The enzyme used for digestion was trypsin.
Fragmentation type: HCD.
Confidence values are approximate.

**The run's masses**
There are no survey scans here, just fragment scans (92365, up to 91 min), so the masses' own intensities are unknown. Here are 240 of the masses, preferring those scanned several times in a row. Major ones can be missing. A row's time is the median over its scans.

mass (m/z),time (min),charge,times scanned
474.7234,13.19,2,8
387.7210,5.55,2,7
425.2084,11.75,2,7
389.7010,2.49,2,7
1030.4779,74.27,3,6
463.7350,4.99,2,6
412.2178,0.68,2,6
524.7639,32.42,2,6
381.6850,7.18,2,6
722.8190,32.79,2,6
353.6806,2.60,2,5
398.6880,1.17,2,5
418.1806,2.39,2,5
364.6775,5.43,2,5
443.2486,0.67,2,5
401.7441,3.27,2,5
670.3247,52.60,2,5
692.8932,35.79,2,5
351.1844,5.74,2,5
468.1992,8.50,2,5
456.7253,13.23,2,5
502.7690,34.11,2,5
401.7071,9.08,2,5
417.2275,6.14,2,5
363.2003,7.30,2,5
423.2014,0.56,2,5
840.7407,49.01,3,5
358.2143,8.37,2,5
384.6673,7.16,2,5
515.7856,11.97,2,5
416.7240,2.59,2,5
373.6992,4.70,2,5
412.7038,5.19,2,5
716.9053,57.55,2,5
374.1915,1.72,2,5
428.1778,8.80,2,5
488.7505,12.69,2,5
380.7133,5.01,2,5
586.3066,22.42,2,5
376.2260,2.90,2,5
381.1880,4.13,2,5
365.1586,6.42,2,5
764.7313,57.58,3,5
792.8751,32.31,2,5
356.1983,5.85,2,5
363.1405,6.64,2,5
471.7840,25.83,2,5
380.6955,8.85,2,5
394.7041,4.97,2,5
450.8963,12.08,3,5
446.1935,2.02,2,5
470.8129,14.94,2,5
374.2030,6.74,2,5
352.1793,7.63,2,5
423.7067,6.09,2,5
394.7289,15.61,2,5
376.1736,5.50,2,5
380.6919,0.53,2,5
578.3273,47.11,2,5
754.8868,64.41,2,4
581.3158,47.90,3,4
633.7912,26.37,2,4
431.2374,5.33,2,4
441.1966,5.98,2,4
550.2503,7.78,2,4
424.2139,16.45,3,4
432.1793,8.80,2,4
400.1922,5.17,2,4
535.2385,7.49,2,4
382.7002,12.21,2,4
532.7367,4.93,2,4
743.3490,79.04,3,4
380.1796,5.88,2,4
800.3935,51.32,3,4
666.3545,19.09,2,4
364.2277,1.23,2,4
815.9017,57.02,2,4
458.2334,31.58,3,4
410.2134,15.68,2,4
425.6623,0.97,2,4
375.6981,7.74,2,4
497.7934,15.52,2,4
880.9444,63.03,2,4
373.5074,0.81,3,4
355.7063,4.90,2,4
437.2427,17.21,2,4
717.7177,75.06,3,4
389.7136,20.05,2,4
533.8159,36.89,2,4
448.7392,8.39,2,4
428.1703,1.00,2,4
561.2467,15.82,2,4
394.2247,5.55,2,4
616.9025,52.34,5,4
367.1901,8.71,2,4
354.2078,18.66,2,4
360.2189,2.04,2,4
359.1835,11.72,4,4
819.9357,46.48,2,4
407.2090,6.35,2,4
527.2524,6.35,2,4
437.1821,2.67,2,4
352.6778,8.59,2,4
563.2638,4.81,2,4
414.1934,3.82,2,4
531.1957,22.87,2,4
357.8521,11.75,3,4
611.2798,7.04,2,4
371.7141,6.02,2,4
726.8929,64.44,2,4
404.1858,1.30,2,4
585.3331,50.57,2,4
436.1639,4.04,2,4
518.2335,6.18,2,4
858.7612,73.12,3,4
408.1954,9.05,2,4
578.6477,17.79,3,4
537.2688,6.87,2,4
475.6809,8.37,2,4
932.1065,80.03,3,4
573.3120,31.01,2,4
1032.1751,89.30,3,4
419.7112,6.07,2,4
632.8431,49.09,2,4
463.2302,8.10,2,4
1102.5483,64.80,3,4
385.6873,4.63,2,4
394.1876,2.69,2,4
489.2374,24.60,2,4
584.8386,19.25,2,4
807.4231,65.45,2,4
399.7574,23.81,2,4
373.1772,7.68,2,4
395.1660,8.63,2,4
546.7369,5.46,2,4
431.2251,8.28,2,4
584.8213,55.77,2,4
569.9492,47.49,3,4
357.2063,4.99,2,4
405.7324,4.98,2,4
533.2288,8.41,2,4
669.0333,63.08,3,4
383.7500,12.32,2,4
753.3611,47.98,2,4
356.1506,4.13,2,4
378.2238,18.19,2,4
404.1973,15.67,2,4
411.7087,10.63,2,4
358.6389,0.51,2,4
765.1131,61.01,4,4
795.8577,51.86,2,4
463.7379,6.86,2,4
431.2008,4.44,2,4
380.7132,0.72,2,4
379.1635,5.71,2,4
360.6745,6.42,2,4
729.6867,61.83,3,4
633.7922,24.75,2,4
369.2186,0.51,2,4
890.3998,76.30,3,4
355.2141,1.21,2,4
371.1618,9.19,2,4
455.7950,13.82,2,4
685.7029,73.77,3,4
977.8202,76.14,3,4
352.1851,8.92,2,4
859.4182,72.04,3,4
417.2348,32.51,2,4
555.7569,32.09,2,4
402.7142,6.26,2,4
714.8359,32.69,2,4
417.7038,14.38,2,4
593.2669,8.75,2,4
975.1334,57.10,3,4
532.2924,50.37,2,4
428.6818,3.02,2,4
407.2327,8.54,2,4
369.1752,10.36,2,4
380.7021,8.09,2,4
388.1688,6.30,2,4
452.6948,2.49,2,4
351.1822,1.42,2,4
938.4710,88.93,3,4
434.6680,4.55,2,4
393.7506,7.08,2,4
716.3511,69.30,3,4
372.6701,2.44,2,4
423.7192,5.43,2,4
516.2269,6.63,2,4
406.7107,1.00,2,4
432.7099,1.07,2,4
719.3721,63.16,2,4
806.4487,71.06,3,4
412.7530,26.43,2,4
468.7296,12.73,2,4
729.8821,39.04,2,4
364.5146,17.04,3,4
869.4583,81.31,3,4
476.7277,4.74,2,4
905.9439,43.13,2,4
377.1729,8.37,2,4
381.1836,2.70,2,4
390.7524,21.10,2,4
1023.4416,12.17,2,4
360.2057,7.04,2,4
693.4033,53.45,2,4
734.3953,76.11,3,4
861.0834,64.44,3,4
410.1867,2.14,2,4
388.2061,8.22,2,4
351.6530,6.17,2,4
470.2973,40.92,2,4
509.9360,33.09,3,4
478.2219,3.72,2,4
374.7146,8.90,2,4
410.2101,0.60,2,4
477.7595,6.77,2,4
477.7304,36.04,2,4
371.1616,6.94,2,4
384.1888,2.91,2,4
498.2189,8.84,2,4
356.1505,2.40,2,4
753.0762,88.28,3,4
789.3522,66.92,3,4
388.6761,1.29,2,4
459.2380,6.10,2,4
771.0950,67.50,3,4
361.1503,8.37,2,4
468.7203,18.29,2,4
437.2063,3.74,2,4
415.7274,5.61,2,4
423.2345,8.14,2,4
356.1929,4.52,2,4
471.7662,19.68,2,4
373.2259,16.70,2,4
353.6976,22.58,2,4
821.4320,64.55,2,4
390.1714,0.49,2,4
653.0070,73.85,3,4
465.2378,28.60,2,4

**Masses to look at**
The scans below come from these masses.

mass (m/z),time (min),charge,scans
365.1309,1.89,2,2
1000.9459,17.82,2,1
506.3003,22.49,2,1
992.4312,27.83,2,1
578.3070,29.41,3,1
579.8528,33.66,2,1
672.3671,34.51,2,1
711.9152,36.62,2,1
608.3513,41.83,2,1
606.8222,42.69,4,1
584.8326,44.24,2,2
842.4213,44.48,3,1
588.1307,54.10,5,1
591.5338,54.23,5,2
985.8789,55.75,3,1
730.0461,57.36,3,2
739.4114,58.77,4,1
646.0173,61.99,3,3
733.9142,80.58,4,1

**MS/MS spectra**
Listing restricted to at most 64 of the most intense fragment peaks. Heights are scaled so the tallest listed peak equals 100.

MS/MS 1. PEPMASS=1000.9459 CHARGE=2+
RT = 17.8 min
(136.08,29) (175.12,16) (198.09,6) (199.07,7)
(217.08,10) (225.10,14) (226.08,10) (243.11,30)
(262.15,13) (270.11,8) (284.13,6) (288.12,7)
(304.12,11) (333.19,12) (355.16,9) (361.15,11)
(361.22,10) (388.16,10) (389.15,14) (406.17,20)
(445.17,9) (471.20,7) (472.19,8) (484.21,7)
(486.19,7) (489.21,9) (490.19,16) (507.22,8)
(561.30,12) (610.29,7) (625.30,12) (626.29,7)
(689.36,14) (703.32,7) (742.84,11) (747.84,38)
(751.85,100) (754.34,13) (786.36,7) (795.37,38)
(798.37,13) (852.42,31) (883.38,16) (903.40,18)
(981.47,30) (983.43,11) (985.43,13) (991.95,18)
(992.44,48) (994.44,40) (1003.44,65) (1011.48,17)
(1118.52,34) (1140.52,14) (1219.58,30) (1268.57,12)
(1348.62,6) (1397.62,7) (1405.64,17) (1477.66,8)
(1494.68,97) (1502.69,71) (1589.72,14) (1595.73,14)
Potential peptides:
  QNYTPEQEKEEYEASR (99%)
Fragment matches:
* 175.12 = y1
* 262.15 = y2
* 333.19 = y3
* 625.30 = y5
* 754.34 = y6
* 883.38 = y7
* 1011.48 = y8
* 1140.52 = y9
* 1268.57 = y10
* 1397.62 = y11
* 1494.68 = y12
* 747.84 = y12++
* 1595.73 = y13
* 798.37 = y13++
* 243.11 = b2
* 406.17 = b3
* 507.22 = b4
* 1118.52 = b9
* 1477.66 = y12-NH3
* 225.10 = b2-H2O
* 226.08 = b2-NH3
* 388.16 = b3-H2O
* 389.15 = b3-NH3
* 489.21 = b4-H2O
* 490.19 = b4-NH3
* 991.95 = precursor-H2O++
* 992.44 = precursor-NH3++
* 270.11 = internal EAS-H2O
* 288.12 = internal EAS
* 355.16 = internal PEQ
* 484.21 = internal PEQE
* 136.08 = Imm-Y

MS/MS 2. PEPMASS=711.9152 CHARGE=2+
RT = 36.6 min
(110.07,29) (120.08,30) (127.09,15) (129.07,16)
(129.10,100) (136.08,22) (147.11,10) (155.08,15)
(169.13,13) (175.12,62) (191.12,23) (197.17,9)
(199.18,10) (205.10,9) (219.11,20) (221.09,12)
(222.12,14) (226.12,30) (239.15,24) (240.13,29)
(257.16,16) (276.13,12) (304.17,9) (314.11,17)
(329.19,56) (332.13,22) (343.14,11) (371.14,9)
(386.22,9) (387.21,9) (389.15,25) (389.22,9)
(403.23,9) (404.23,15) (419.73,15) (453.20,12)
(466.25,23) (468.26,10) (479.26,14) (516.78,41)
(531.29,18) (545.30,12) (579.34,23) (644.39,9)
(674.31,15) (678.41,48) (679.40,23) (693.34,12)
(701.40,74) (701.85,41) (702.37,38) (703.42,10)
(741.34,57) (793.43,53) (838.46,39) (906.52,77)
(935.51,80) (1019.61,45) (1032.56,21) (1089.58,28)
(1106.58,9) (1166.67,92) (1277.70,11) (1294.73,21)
Potential peptides:
  KQFIIDVLHPGR (99%)
Fragment matches:
* 175.12 = y1
* 329.19 = y3
* 466.25 = y4
* 579.34 = y5
* 678.41 = y6
* 793.43 = y7
* 906.52 = y8
* 1019.61 = y9
* 1166.67 = y10
* 1294.73 = y11
* 257.16 = b2
* 404.23 = b3
* 1277.70 = y11-NH3
* 239.15 = b2-H2O
* 240.13 = b2-NH3
* 386.22 = b3-H2O
* 387.21 = b3-NH3
* 389.22 = internal QFI
* 110.07 = Imm-H
* 120.08 = Imm-F

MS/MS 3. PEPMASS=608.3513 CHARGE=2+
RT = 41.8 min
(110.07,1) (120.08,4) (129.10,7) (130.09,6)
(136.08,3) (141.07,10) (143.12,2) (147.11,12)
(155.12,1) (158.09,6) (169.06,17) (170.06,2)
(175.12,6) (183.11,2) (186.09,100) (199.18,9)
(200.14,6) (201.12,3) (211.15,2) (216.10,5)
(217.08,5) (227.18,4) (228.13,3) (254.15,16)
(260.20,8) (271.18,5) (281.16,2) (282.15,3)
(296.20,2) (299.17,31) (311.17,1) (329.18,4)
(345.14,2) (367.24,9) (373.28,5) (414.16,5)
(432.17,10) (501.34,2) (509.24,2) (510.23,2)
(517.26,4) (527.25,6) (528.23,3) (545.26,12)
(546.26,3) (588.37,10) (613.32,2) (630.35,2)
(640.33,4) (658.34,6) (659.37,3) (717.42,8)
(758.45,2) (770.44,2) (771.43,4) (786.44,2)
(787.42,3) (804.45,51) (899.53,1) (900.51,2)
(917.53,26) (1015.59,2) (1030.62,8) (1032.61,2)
Potential peptides:
  ANLLSESQIIK (99%)
Fragment matches:
* 147.11 = y1
* 260.20 = y2
* 373.28 = y3
* 501.34 = y4
* 588.37 = y5
* 717.42 = y6
* 804.45 = y7
* 917.53 = y8
* 1030.62 = y9
* 186.09 = b2
* 299.17 = b3
* 129.10 = y1-H2O
* 130.09 = y1-NH3
* 786.44 = y7-H2O
* 787.42 = y7-NH3
* 899.53 = y8-H2O
* 900.51 = y8-NH3
* 169.06 = b2-NH3
* 281.16 = b3-H2O
* 282.15 = b3-NH3
* 158.09 = a2
* 271.18 = a3
* 183.11 = internal LS-H2O
* 199.18 = internal LL-CO
* 200.14 = internal NL-CO
* 201.12 = internal LS
* 216.10 = internal SQ
* 217.08 = internal SE
* 227.18 = internal LL
* 228.13 = internal NL
* 311.17 = internal SQI-H2O
* 329.18 = internal SQI
* 345.14 = internal ESQ
* 432.17 = internal SESQ

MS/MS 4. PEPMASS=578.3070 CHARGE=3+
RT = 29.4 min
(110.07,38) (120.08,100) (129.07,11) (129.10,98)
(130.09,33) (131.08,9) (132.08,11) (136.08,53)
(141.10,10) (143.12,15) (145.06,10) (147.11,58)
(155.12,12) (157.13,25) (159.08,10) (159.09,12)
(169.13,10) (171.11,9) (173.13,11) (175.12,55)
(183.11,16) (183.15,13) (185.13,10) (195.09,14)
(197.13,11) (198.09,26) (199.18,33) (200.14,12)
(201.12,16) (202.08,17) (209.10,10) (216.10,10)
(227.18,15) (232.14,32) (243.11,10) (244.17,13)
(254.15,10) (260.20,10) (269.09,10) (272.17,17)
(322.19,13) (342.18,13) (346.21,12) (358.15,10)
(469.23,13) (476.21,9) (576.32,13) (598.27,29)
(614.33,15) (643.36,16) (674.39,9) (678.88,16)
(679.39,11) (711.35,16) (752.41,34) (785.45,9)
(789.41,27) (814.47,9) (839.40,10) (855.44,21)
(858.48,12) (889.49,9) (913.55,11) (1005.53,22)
Potential peptides:
  GSALSALQSTNEEIGKK (90%)
Fragment matches:
* 147.11 = y1
* 1005.53 = y9
* 145.06 = b2
* 216.10 = b3
* 129.10 = y1-H2O
* 130.09 = y1-NH3
* 198.09 = b3-H2O
* 711.35 = b8-NH3

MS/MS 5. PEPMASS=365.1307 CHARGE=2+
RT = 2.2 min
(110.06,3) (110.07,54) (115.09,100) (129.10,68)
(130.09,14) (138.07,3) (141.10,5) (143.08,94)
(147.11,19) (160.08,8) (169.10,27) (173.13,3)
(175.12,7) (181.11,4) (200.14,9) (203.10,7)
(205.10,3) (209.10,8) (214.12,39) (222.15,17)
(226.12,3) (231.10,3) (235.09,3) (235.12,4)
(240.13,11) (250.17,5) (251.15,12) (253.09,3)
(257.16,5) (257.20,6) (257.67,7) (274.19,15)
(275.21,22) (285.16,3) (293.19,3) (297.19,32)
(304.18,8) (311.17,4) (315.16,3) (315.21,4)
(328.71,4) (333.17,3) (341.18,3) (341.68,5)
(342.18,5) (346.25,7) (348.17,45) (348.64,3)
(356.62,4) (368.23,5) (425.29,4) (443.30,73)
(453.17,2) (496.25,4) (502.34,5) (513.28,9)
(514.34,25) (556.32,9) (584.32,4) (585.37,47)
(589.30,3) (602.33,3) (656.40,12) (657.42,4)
Potential peptides: not identified

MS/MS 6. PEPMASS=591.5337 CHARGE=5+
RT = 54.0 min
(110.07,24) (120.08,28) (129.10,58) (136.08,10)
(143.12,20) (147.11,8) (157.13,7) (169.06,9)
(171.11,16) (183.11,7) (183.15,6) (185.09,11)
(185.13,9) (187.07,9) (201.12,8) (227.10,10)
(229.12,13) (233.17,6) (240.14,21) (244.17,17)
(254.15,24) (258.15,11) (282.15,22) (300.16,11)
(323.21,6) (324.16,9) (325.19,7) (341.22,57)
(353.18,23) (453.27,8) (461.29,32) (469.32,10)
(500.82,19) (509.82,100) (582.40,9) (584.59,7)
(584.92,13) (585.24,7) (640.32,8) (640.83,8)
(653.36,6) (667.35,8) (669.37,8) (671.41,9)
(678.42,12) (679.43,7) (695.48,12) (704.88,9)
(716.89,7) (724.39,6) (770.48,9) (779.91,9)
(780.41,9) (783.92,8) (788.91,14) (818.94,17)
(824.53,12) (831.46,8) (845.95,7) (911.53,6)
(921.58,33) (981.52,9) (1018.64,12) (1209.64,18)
Potential peptides:
  EGIAVEKPIYNHVSGLLDPPELIKPPK (90%)
Fragment matches:
* 147.11 = y1
* 244.17 = y2
* 341.22 = y3
* 171.11 = y3++
* 469.32 = y4
* 582.40 = y5
* 695.48 = y6
* 824.53 = y7
* 921.58 = y8
* 461.29 = y8++
* 1018.64 = y9
* 509.82 = y9++
* 187.07 = b2
* 300.16 = b3
* 129.10 = y1-H2O
* 323.21 = y3-H2O
* 500.82 = y9-H2O++
* 671.41 = y12-H2O++
* 169.06 = b2-H2O
* 282.15 = b3-H2O
* 353.18 = b4-H2O
* 667.35 = b12-H2O++
* 716.89 = b13-H2O++
* 788.91 = b15-H2O++
* 845.95 = b16-NH3++
* 157.13 = internal IA-CO
* 185.13 = internal IA
* 201.12 = internal VE-CO
* 227.10 = internal PE
* 229.12 = internal VE
* 240.14 = internal EK-H2O
* 258.15 = internal EK
* 324.16 = internal PPE
* 453.27 = internal PELI
* 678.42 = internal PPELIK
* 724.39 = internal PIYNHV
* 110.07 = Imm-H
* 136.08 = Imm-Y

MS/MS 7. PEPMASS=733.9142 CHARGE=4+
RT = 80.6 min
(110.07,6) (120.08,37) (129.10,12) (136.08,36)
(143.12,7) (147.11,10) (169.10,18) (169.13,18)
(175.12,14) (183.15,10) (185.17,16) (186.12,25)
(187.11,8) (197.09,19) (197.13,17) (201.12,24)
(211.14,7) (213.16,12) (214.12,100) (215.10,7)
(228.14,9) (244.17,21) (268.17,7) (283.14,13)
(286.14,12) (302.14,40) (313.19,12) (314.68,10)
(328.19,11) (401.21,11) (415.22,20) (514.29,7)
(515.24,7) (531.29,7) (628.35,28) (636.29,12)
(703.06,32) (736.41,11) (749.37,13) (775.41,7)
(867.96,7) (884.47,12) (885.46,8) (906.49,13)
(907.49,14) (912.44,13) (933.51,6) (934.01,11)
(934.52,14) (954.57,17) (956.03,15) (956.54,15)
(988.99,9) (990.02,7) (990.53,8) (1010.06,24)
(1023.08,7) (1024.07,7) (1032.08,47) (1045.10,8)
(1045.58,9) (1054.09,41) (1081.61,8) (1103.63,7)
Potential peptides: unassigned

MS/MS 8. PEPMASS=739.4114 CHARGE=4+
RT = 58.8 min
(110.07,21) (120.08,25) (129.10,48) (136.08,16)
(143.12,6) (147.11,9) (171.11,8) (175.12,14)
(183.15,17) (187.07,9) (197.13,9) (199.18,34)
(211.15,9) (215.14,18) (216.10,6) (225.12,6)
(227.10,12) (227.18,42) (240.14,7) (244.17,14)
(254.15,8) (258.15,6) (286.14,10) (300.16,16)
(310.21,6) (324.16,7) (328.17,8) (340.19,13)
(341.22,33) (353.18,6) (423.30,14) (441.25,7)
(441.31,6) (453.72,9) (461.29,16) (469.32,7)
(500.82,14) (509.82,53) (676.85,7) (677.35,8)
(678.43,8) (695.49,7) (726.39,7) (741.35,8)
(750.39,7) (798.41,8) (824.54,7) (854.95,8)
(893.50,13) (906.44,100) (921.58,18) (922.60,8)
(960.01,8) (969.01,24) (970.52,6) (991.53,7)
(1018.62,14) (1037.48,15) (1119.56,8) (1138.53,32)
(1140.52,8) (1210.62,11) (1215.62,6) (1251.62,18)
Relative to scan 6, this peptide measures about 0.98 Da heavier. Shared peaks include scan 6's y3++, y4, y6, y7, y8, y8++, y9 and y9++.
Potential peptides:
  EGIAVEKPIYN[Deamidated]HVSGLLDPPELIKPPK (90%)
Fragment matches:
* 147.11 = y1
* 244.17 = y2
* 341.22 = y3
* 171.11 = y3++
* 469.32 = y4
* 695.49 = y6
* 824.54 = y7
* 921.58 = y8
* 461.29 = y8++
* 1018.62 = y9
* 509.82 = y9++
* 187.07 = b2
* 300.16 = b3
* 1215.62 = b11
* 676.85 = b12++
* 726.39 = b13++
* 798.41 = b15++
* 854.95 = b16++
* 969.01 = b18++
* 129.10 = y1-H2O
* 500.82 = y9-H2O++
* 353.18 = b4-H2O
* 960.01 = b18-H2O++
* 240.14 = internal SGL-H2O
* 258.15 = internal SGL
* 324.16 = internal PPE
* 340.19 = internal PEL
* 110.07 = Imm-H
* 136.08 = Imm-Y
* 677.35 = b12++ iso1

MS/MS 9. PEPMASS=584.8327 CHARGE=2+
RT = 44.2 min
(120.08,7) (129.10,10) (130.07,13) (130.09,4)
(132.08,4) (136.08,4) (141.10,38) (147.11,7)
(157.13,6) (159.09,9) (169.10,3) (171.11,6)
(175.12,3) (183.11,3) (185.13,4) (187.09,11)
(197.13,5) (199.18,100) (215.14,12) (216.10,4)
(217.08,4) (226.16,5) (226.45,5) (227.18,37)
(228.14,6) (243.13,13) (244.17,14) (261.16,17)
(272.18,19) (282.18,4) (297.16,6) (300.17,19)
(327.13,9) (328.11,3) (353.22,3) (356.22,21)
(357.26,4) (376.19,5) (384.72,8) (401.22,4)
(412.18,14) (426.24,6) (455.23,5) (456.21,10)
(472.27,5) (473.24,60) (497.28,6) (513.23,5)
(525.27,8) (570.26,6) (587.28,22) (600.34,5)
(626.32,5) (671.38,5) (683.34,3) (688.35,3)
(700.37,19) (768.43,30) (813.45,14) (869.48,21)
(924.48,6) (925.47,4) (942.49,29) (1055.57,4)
Potential peptides:
  LIEILNPDNK (99%)
Fragment matches:
* 147.11 = y1
* 261.16 = y2
* 376.19 = y3
* 473.24 = y4
* 587.28 = y5
* 700.37 = y6
* 813.45 = y7
* 942.49 = y8
* 1055.57 = y9
* 227.18 = b2
* 356.22 = b3
* 129.10 = y1-H2O
* 130.09 = y1-NH3
* 455.23 = y4-H2O
* 456.21 = y4-NH3
* 570.26 = y5-NH3
* 683.34 = y6-NH3
* 924.48 = y8-H2O
* 925.47 = y8-NH3
* 199.18 = a2
* 215.14 = internal IE-CO
* 228.14 = internal LN
* 243.13 = internal IE
* 327.13 = internal NPD

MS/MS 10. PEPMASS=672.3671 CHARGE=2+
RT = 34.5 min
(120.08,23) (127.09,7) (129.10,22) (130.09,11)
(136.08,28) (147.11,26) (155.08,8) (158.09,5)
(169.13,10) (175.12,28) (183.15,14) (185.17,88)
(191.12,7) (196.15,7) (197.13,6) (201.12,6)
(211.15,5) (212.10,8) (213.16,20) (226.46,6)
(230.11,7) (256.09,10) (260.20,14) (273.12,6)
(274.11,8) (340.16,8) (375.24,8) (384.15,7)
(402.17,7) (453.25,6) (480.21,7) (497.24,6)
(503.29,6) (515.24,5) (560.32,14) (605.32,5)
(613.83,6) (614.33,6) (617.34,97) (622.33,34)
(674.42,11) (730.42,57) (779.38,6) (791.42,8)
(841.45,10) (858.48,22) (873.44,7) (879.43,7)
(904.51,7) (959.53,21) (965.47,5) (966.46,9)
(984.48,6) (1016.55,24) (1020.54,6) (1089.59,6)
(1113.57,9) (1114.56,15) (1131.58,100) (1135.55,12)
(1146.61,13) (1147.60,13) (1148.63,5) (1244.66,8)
Potential peptides:
  VLN[Deamidated]GTQLGGQSIR (99%)
Fragment matches:
* 175.12 = y1
* 375.24 = y3
* 503.29 = y4
* 560.32 = y5
* 617.34 = y6
* 730.42 = y7
* 858.48 = y8
* 959.53 = y9
* 1016.55 = y10
* 1131.58 = y11
* 1244.66 = y12
* 213.16 = b2
* 841.45 = b9
* 158.09 = y1-NH3
* 1113.57 = y11-H2O
* 1114.56 = y11-NH3
* 613.83 = y12-H2O++
* 614.33 = y12-NH3++
* 185.17 = a2
* 201.12 = internal SI
* 212.10 = internal TQ-H2O
* 230.11 = internal TQ
* 256.09 = internal N[Deamidated]GT-H2O
* 273.12 = internal GQS
* 274.11 = internal N[Deamidated]GT
* 402.17 = internal N[Deamidated]GTQ

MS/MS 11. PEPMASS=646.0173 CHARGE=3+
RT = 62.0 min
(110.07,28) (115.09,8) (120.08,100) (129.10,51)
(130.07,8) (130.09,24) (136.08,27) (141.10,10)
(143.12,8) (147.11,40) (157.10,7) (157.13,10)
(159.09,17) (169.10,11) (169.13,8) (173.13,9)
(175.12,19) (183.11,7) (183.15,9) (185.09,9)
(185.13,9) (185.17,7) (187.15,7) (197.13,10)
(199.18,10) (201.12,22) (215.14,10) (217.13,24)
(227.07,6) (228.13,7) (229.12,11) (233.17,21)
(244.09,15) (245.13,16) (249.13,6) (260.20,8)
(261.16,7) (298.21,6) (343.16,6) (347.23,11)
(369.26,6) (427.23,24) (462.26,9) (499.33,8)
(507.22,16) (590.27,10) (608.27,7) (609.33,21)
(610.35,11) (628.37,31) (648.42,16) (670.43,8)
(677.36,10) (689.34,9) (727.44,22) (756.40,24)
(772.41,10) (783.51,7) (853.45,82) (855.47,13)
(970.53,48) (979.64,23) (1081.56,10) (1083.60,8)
Potential peptides:
  KLGTVEVQDLPFFDTVK (50%)
  KIGTVEVQDLPFFDTVK (50%)
The sequence fits with Ile and with Leu.
Fragment matches for the leading candidate:
* 147.11 = y1
* 347.23 = y3
* 462.26 = y4
* 609.33 = y5
* 756.40 = y6
* 853.45 = y7
* 427.23 = y7++
* 1081.56 = y9
* 499.33 = b5
* 628.37 = b6
* 727.44 = b7
* 970.53 = b9
* 1083.60 = b10
* 129.10 = y1-H2O
* 130.09 = y1-NH3
* 141.10 = b3-H2O++
* 610.35 = b6-H2O
* 173.13 = internal TV-CO
* 183.11 = internal TV-H2O
* 201.12 = internal TV
* 217.13 = internal PF-CO
* 228.13 = internal VQ
* 229.12 = internal VE
* 244.09 = internal QD
* 245.13 = internal PF
* 343.16 = internal VQD
* 507.22 = internal PFFD
* 608.27 = internal PFFDT
* 120.08 = Imm-F

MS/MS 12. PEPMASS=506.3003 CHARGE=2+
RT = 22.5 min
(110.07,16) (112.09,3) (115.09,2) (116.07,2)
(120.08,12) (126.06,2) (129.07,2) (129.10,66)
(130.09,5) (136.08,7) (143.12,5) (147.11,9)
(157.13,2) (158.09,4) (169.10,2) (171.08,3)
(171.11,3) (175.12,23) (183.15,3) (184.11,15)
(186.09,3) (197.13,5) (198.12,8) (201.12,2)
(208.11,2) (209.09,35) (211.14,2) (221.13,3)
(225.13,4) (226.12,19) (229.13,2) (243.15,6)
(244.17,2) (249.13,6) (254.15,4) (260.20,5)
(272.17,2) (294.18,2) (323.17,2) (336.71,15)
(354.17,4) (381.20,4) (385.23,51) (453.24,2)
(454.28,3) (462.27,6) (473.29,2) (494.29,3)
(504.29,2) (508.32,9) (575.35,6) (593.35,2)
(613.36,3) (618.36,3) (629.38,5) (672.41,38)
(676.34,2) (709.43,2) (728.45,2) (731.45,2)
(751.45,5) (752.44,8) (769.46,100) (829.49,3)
Potential peptides: none found

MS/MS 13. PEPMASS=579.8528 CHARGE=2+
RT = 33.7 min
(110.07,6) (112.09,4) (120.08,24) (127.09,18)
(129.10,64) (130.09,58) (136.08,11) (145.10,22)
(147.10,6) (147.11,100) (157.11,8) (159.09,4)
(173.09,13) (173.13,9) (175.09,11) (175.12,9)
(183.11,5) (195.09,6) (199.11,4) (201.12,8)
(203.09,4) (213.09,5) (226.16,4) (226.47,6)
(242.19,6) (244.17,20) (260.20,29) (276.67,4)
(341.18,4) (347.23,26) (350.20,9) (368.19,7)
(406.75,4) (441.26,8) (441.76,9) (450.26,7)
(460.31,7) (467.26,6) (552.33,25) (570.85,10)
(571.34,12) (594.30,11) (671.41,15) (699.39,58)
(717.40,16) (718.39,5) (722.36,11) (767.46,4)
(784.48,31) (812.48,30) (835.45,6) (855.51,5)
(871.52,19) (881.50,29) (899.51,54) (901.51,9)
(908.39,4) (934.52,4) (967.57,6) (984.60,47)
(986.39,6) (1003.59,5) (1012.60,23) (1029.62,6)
Potential peptides:
  RPQGLFISLK (98%)
Fragment matches:
* 147.11 = y1
* 260.20 = y2
* 347.23 = y3
* 460.31 = y4
* 552.33 = b5
* 276.67 = b5++
* 699.39 = b6
* 350.20 = b6++
* 812.48 = b7
* 406.75 = b7++
* 899.51 = b8
* 450.26 = b8++
* 1012.60 = b9
* 129.10 = y1-H2O
* 130.09 = y1-NH3
* 242.19 = y2-H2O
* 881.50 = b8-H2O
* 441.26 = b8-H2O++
* 671.41 = a6
* 784.48 = a7
* 871.52 = a8
* 984.60 = a9
* 570.85 = precursor-H2O++
* 571.34 = precursor-NH3++
* 173.13 = internal IS-CO
* 183.11 = internal IS-H2O
* 201.12 = internal IS
* 112.09 = Imm-R-NH3
* 120.08 = Imm-F
* 441.76 = b8-H2O++ iso1

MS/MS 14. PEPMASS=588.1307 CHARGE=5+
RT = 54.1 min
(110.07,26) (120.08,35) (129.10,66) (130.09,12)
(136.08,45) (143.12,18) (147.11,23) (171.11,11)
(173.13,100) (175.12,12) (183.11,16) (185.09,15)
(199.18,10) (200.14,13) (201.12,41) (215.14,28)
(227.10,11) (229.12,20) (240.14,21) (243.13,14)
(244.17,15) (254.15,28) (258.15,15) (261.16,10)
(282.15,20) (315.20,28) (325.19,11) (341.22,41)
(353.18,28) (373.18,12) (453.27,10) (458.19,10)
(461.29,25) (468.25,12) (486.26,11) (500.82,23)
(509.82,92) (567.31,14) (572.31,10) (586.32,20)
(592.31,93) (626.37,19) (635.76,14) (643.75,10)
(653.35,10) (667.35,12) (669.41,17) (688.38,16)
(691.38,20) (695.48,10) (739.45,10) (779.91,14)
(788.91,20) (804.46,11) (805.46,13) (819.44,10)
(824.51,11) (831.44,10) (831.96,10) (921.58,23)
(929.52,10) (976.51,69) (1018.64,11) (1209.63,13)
Potential peptides:
  EGIAVEKPIYN[Ammonia-loss]HVSGLLDPPELIKPPK (30%)
Fragment matches:
* 147.11 = y1
* 244.17 = y2
* 341.22 = y3
* 171.11 = y3++
* 695.48 = y6
* 921.58 = y8
* 461.29 = y8++
* 1018.64 = y9
* 509.82 = y9++
* 129.10 = y1-H2O
* 130.09 = y1-NH3
* 500.82 = y9-H2O++
* 282.15 = b3-H2O
* 353.18 = b4-H2O
* 240.14 = internal SGL-H2O
* 258.15 = internal SGL
* 110.07 = Imm-H
* 136.08 = Imm-Y

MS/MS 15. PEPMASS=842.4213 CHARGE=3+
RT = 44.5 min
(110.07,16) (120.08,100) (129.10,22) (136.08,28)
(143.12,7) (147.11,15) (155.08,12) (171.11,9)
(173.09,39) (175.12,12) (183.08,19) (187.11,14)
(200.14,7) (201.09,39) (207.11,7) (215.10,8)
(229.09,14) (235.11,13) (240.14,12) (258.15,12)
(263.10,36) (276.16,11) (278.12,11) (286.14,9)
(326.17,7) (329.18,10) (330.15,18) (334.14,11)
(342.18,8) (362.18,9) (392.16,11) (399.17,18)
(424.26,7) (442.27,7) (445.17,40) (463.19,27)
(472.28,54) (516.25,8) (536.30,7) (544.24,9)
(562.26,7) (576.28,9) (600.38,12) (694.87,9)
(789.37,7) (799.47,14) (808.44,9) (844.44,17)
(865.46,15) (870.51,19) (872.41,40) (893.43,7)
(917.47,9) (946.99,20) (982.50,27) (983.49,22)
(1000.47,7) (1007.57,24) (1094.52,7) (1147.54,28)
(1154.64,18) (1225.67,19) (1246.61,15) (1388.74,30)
Potential peptides:
  EAFDVAYNNIYAFHAAQKPVEK (99%)
Fragment matches:
* 147.11 = y1
* 276.16 = y2
* 472.28 = y4
* 600.38 = y5
* 799.47 = y7
* 870.51 = y8
* 1007.57 = y9
* 1154.64 = y10
* 1225.67 = y11
* 1388.74 = y12
* 694.87 = y12++
* 808.44 = y14++
* 865.46 = y15++
* 946.99 = y16++
* 982.50 = y17++
* 201.09 = b2
* 463.19 = b4
* 562.26 = b5
* 129.10 = y1-H2O
* 258.15 = y2-H2O
* 183.08 = b2-H2O
* 330.15 = b3-H2O
* 445.17 = b4-H2O
* 544.24 = b5-H2O
* 173.09 = a2
* 143.12 = internal VA-CO
* 171.11 = internal VA
* 187.11 = internal DV-CO
* 207.11 = internal AY-CO
* 215.10 = internal DV
* 229.09 = internal NN
* 235.11 = internal AY
* 263.10 = internal FD
* 278.12 = internal YN
* 286.14 = internal DVA
* 326.17 = internal PVE
* 342.18 = internal NNI
* 362.18 = internal FDV
* 392.16 = internal YNN
* 110.07 = Imm-H
* 120.08 = Imm-F
* 136.08 = Imm-Y

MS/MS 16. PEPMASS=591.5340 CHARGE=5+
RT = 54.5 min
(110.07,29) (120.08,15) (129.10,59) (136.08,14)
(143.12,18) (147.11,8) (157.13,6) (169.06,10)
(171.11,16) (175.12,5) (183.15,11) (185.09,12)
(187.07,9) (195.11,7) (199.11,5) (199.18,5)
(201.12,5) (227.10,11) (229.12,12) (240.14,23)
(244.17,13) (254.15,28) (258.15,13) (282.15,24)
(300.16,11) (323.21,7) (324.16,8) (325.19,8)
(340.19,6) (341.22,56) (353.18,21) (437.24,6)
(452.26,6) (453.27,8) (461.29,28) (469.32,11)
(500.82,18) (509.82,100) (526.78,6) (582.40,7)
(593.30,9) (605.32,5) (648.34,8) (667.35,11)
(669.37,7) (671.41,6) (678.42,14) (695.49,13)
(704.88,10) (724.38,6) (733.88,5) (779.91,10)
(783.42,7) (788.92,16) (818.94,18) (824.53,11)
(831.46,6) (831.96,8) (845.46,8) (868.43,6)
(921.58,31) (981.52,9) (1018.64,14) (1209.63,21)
The same precursor as scan 6. Recurring here: that scan's y4, y5, y6, y7, y8, y8++, y9 and y9++.
Potential peptides:
  EGIAVEKPIYNHVSGLLDPPELIKPPK (90%)
Fragment matches:
* 147.11 = y1
* 244.17 = y2
* 341.22 = y3
* 171.11 = y3++
* 469.32 = y4
* 582.40 = y5
* 695.49 = y6
* 824.53 = y7
* 921.58 = y8
* 461.29 = y8++
* 1018.64 = y9
* 509.82 = y9++
* 187.07 = b2
* 300.16 = b3
* 129.10 = y1-H2O
* 323.21 = y3-H2O
* 500.82 = y9-H2O++
* 671.41 = y12-H2O++
* 169.06 = b2-H2O
* 282.15 = b3-H2O
* 353.18 = b4-H2O
* 667.35 = b12-H2O++
* 788.92 = b15-H2O++
* 845.46 = b16-H2O++
* 195.11 = internal PP
* 199.11 = internal PE-CO
* 201.12 = internal VE-CO
* 227.10 = internal PE
* 229.12 = internal VE
* 240.14 = internal EK-H2O
* 258.15 = internal EK
* 324.16 = internal PPE
* 340.19 = internal PEL
* 437.24 = internal PPEL
* 453.27 = internal PELI
* 678.42 = internal PPELIK
* 724.38 = internal PIYNHV
* 110.07 = Imm-H
* 136.08 = Imm-Y

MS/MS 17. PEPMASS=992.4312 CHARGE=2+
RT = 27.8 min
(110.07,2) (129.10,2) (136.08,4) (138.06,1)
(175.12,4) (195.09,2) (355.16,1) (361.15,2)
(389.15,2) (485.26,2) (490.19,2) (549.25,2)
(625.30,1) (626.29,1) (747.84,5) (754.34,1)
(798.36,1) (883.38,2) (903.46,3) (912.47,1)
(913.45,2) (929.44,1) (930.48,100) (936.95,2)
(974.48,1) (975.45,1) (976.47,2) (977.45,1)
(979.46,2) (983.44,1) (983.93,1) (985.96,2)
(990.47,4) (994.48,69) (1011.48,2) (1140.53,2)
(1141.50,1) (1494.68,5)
Against scan 1, this peptide measures about 17.03 Da lighter. Recurring here: that scan's y5, y6, y7, y8, y9, y12, y12++ and y13++. Shifted by that mass: scan 1's b3 to 389.15, b4 to 490.19.
Potential peptides:
  [Gln->pyro-Glu]-QNYTPEQEKEEYEASR (90%)
Fragment matches:
* 175.12 = y1
* 625.30 = y5
* 754.34 = y6
* 883.38 = y7
* 1011.48 = y8
* 1140.53 = y9
* 1494.68 = y12
* 747.84 = y12++
* 798.36 = y13++
* 389.15 = b3
* 490.19 = b4
* 626.29 = y10-NH3++
* 361.15 = a3
* 983.44 = precursor-H2O++
* 983.93 = precursor-NH3++
* 136.08 = Imm-Y

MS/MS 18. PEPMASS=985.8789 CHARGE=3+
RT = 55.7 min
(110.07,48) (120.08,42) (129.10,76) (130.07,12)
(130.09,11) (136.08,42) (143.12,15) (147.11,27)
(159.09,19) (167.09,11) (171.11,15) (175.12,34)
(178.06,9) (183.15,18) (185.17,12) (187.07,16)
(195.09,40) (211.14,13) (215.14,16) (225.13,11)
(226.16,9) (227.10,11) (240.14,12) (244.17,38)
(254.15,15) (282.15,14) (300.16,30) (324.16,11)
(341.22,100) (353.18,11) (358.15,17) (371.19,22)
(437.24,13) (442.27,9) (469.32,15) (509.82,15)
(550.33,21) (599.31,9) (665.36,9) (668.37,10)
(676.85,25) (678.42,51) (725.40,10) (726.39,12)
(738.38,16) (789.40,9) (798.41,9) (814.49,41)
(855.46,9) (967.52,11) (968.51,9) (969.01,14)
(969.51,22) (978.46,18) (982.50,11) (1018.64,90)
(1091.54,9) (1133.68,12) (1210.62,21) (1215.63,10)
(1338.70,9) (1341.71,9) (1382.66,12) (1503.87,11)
Potential peptides:
  EGIAVEKPIYN[Deamidated]HVSGLLDPPELIKPPK with an M+1 precursor (90%)
Fragment matches:
* 147.11 = y1
* 244.17 = y2
* 341.22 = y3
* 171.11 = y3++
* 469.32 = y4
* 1018.64 = y9
* 509.82 = y9++
* 1503.87 = y14
* 187.07 = b2
* 300.16 = b3
* 371.19 = b4
* 599.31 = b6
* 1215.63 = b11
* 676.85 = b12++
* 798.41 = b15++
* 969.01 = b18++
* 129.10 = y1-H2O
* 130.09 = y1-NH3
* 226.16 = y2-H2O
* 282.15 = b3-H2O
* 789.40 = b15-H2O++
* 183.15 = internal PI-CO
* 211.14 = internal PI
* 227.10 = internal PE
* 324.16 = internal PPE
* 437.24 = internal PPEL
* 550.33 = internal PPELI
* 678.42 = internal PPELIK
* 110.07 = Imm-H
* 136.08 = Imm-Y
* 969.51 = b18++ iso1

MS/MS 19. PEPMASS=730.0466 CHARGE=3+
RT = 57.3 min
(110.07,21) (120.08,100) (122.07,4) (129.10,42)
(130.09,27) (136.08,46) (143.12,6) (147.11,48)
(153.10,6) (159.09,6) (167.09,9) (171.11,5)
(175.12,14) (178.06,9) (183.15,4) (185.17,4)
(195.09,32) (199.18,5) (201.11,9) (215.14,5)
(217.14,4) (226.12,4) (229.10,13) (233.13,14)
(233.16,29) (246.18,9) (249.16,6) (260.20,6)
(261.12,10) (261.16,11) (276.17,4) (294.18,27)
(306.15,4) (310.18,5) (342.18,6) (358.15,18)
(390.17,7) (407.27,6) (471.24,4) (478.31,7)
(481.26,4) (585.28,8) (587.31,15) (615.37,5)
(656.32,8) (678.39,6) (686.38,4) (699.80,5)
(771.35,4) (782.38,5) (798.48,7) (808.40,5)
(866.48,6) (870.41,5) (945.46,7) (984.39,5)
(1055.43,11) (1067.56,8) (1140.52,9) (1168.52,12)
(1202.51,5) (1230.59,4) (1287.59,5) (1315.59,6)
Potential peptides:
  LGIPMIYGIDAVHGNNNVYK (90%)
Fragment matches:
* 147.11 = y1
* 310.18 = y2
* 808.40 = y7
* 945.46 = y8
* 1230.59 = y11
* 782.38 = y14++
* 171.11 = b2
* 129.10 = y1-H2O
* 130.09 = y1-NH3
* 153.10 = b2-H2O
* 143.12 = a2
* 110.07 = Imm-H
* 136.08 = Imm-Y

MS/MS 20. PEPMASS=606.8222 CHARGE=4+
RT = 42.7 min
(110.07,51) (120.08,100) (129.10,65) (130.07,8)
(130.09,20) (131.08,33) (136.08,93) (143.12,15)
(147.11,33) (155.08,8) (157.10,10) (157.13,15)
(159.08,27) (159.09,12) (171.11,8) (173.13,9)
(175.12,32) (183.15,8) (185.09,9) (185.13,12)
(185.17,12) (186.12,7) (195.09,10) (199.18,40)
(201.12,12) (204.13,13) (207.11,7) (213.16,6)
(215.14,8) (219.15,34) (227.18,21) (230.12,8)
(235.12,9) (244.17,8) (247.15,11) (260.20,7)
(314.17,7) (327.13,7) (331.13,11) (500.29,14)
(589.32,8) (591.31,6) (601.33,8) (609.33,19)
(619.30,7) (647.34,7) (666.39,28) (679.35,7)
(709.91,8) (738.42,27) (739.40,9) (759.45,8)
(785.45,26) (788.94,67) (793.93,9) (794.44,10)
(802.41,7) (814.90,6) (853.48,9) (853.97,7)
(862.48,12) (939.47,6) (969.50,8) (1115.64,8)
Potential peptides:
  LIYPSGTATAHLINSFHTPQGAK (60%)
Fragment matches:
* 147.11 = y1
* 500.29 = y5
* 601.33 = y6
* 969.50 = y19++
* 227.18 = b2
* 129.10 = y1-H2O
* 130.09 = y1-NH3
* 201.12 = y2-NH3
* 591.31 = y11-H2O++
* 802.41 = y15-H2O++
* 199.18 = a2
* 230.12 = internal GTA
* 110.07 = Imm-H
* 120.08 = Imm-F
* 136.08 = Imm-Y

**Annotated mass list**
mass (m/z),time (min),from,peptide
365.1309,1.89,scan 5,unknown
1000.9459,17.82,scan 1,QNYTPEQEKEEYEASR
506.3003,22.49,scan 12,unknown
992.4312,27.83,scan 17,[Gln->pyro-Glu]-QNYTPEQEKEEYEASR
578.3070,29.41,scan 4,GSALSALQSTNEEIGKK
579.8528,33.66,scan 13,RPQGLFISLK
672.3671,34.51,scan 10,VLN[Deamidated]GTQLGGQSIR
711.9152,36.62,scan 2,KQFIIDVLHPGR
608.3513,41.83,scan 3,ANLLSESQIIK
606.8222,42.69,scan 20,LIYPSGTATAHLINSFHTPQGAK (uncertain)
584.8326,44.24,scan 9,LIEILNPDNK
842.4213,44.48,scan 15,EAFDVAYNNIYAFHAAQKPVEK
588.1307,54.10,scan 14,EGIAVEKPIYN[Ammonia-loss]HVSGLLDPPELIKPPK (only a guess)
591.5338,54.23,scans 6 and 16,EGIAVEKPIYNHVSGLLDPPELIKPPK
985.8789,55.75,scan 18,EGIAVEKPIYN[Deamidated]HVSGLLDPPELIKPPK with an M+1 precursor
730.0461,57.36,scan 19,LGIPMIYGIDAVHGNNNVYK
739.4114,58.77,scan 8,EGIAVEKPIYN[Deamidated]HVSGLLDPPELIKPPK
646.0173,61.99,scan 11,KLGTVEVQDLPFFDTVK (I or L uncertain)
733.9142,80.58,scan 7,unknown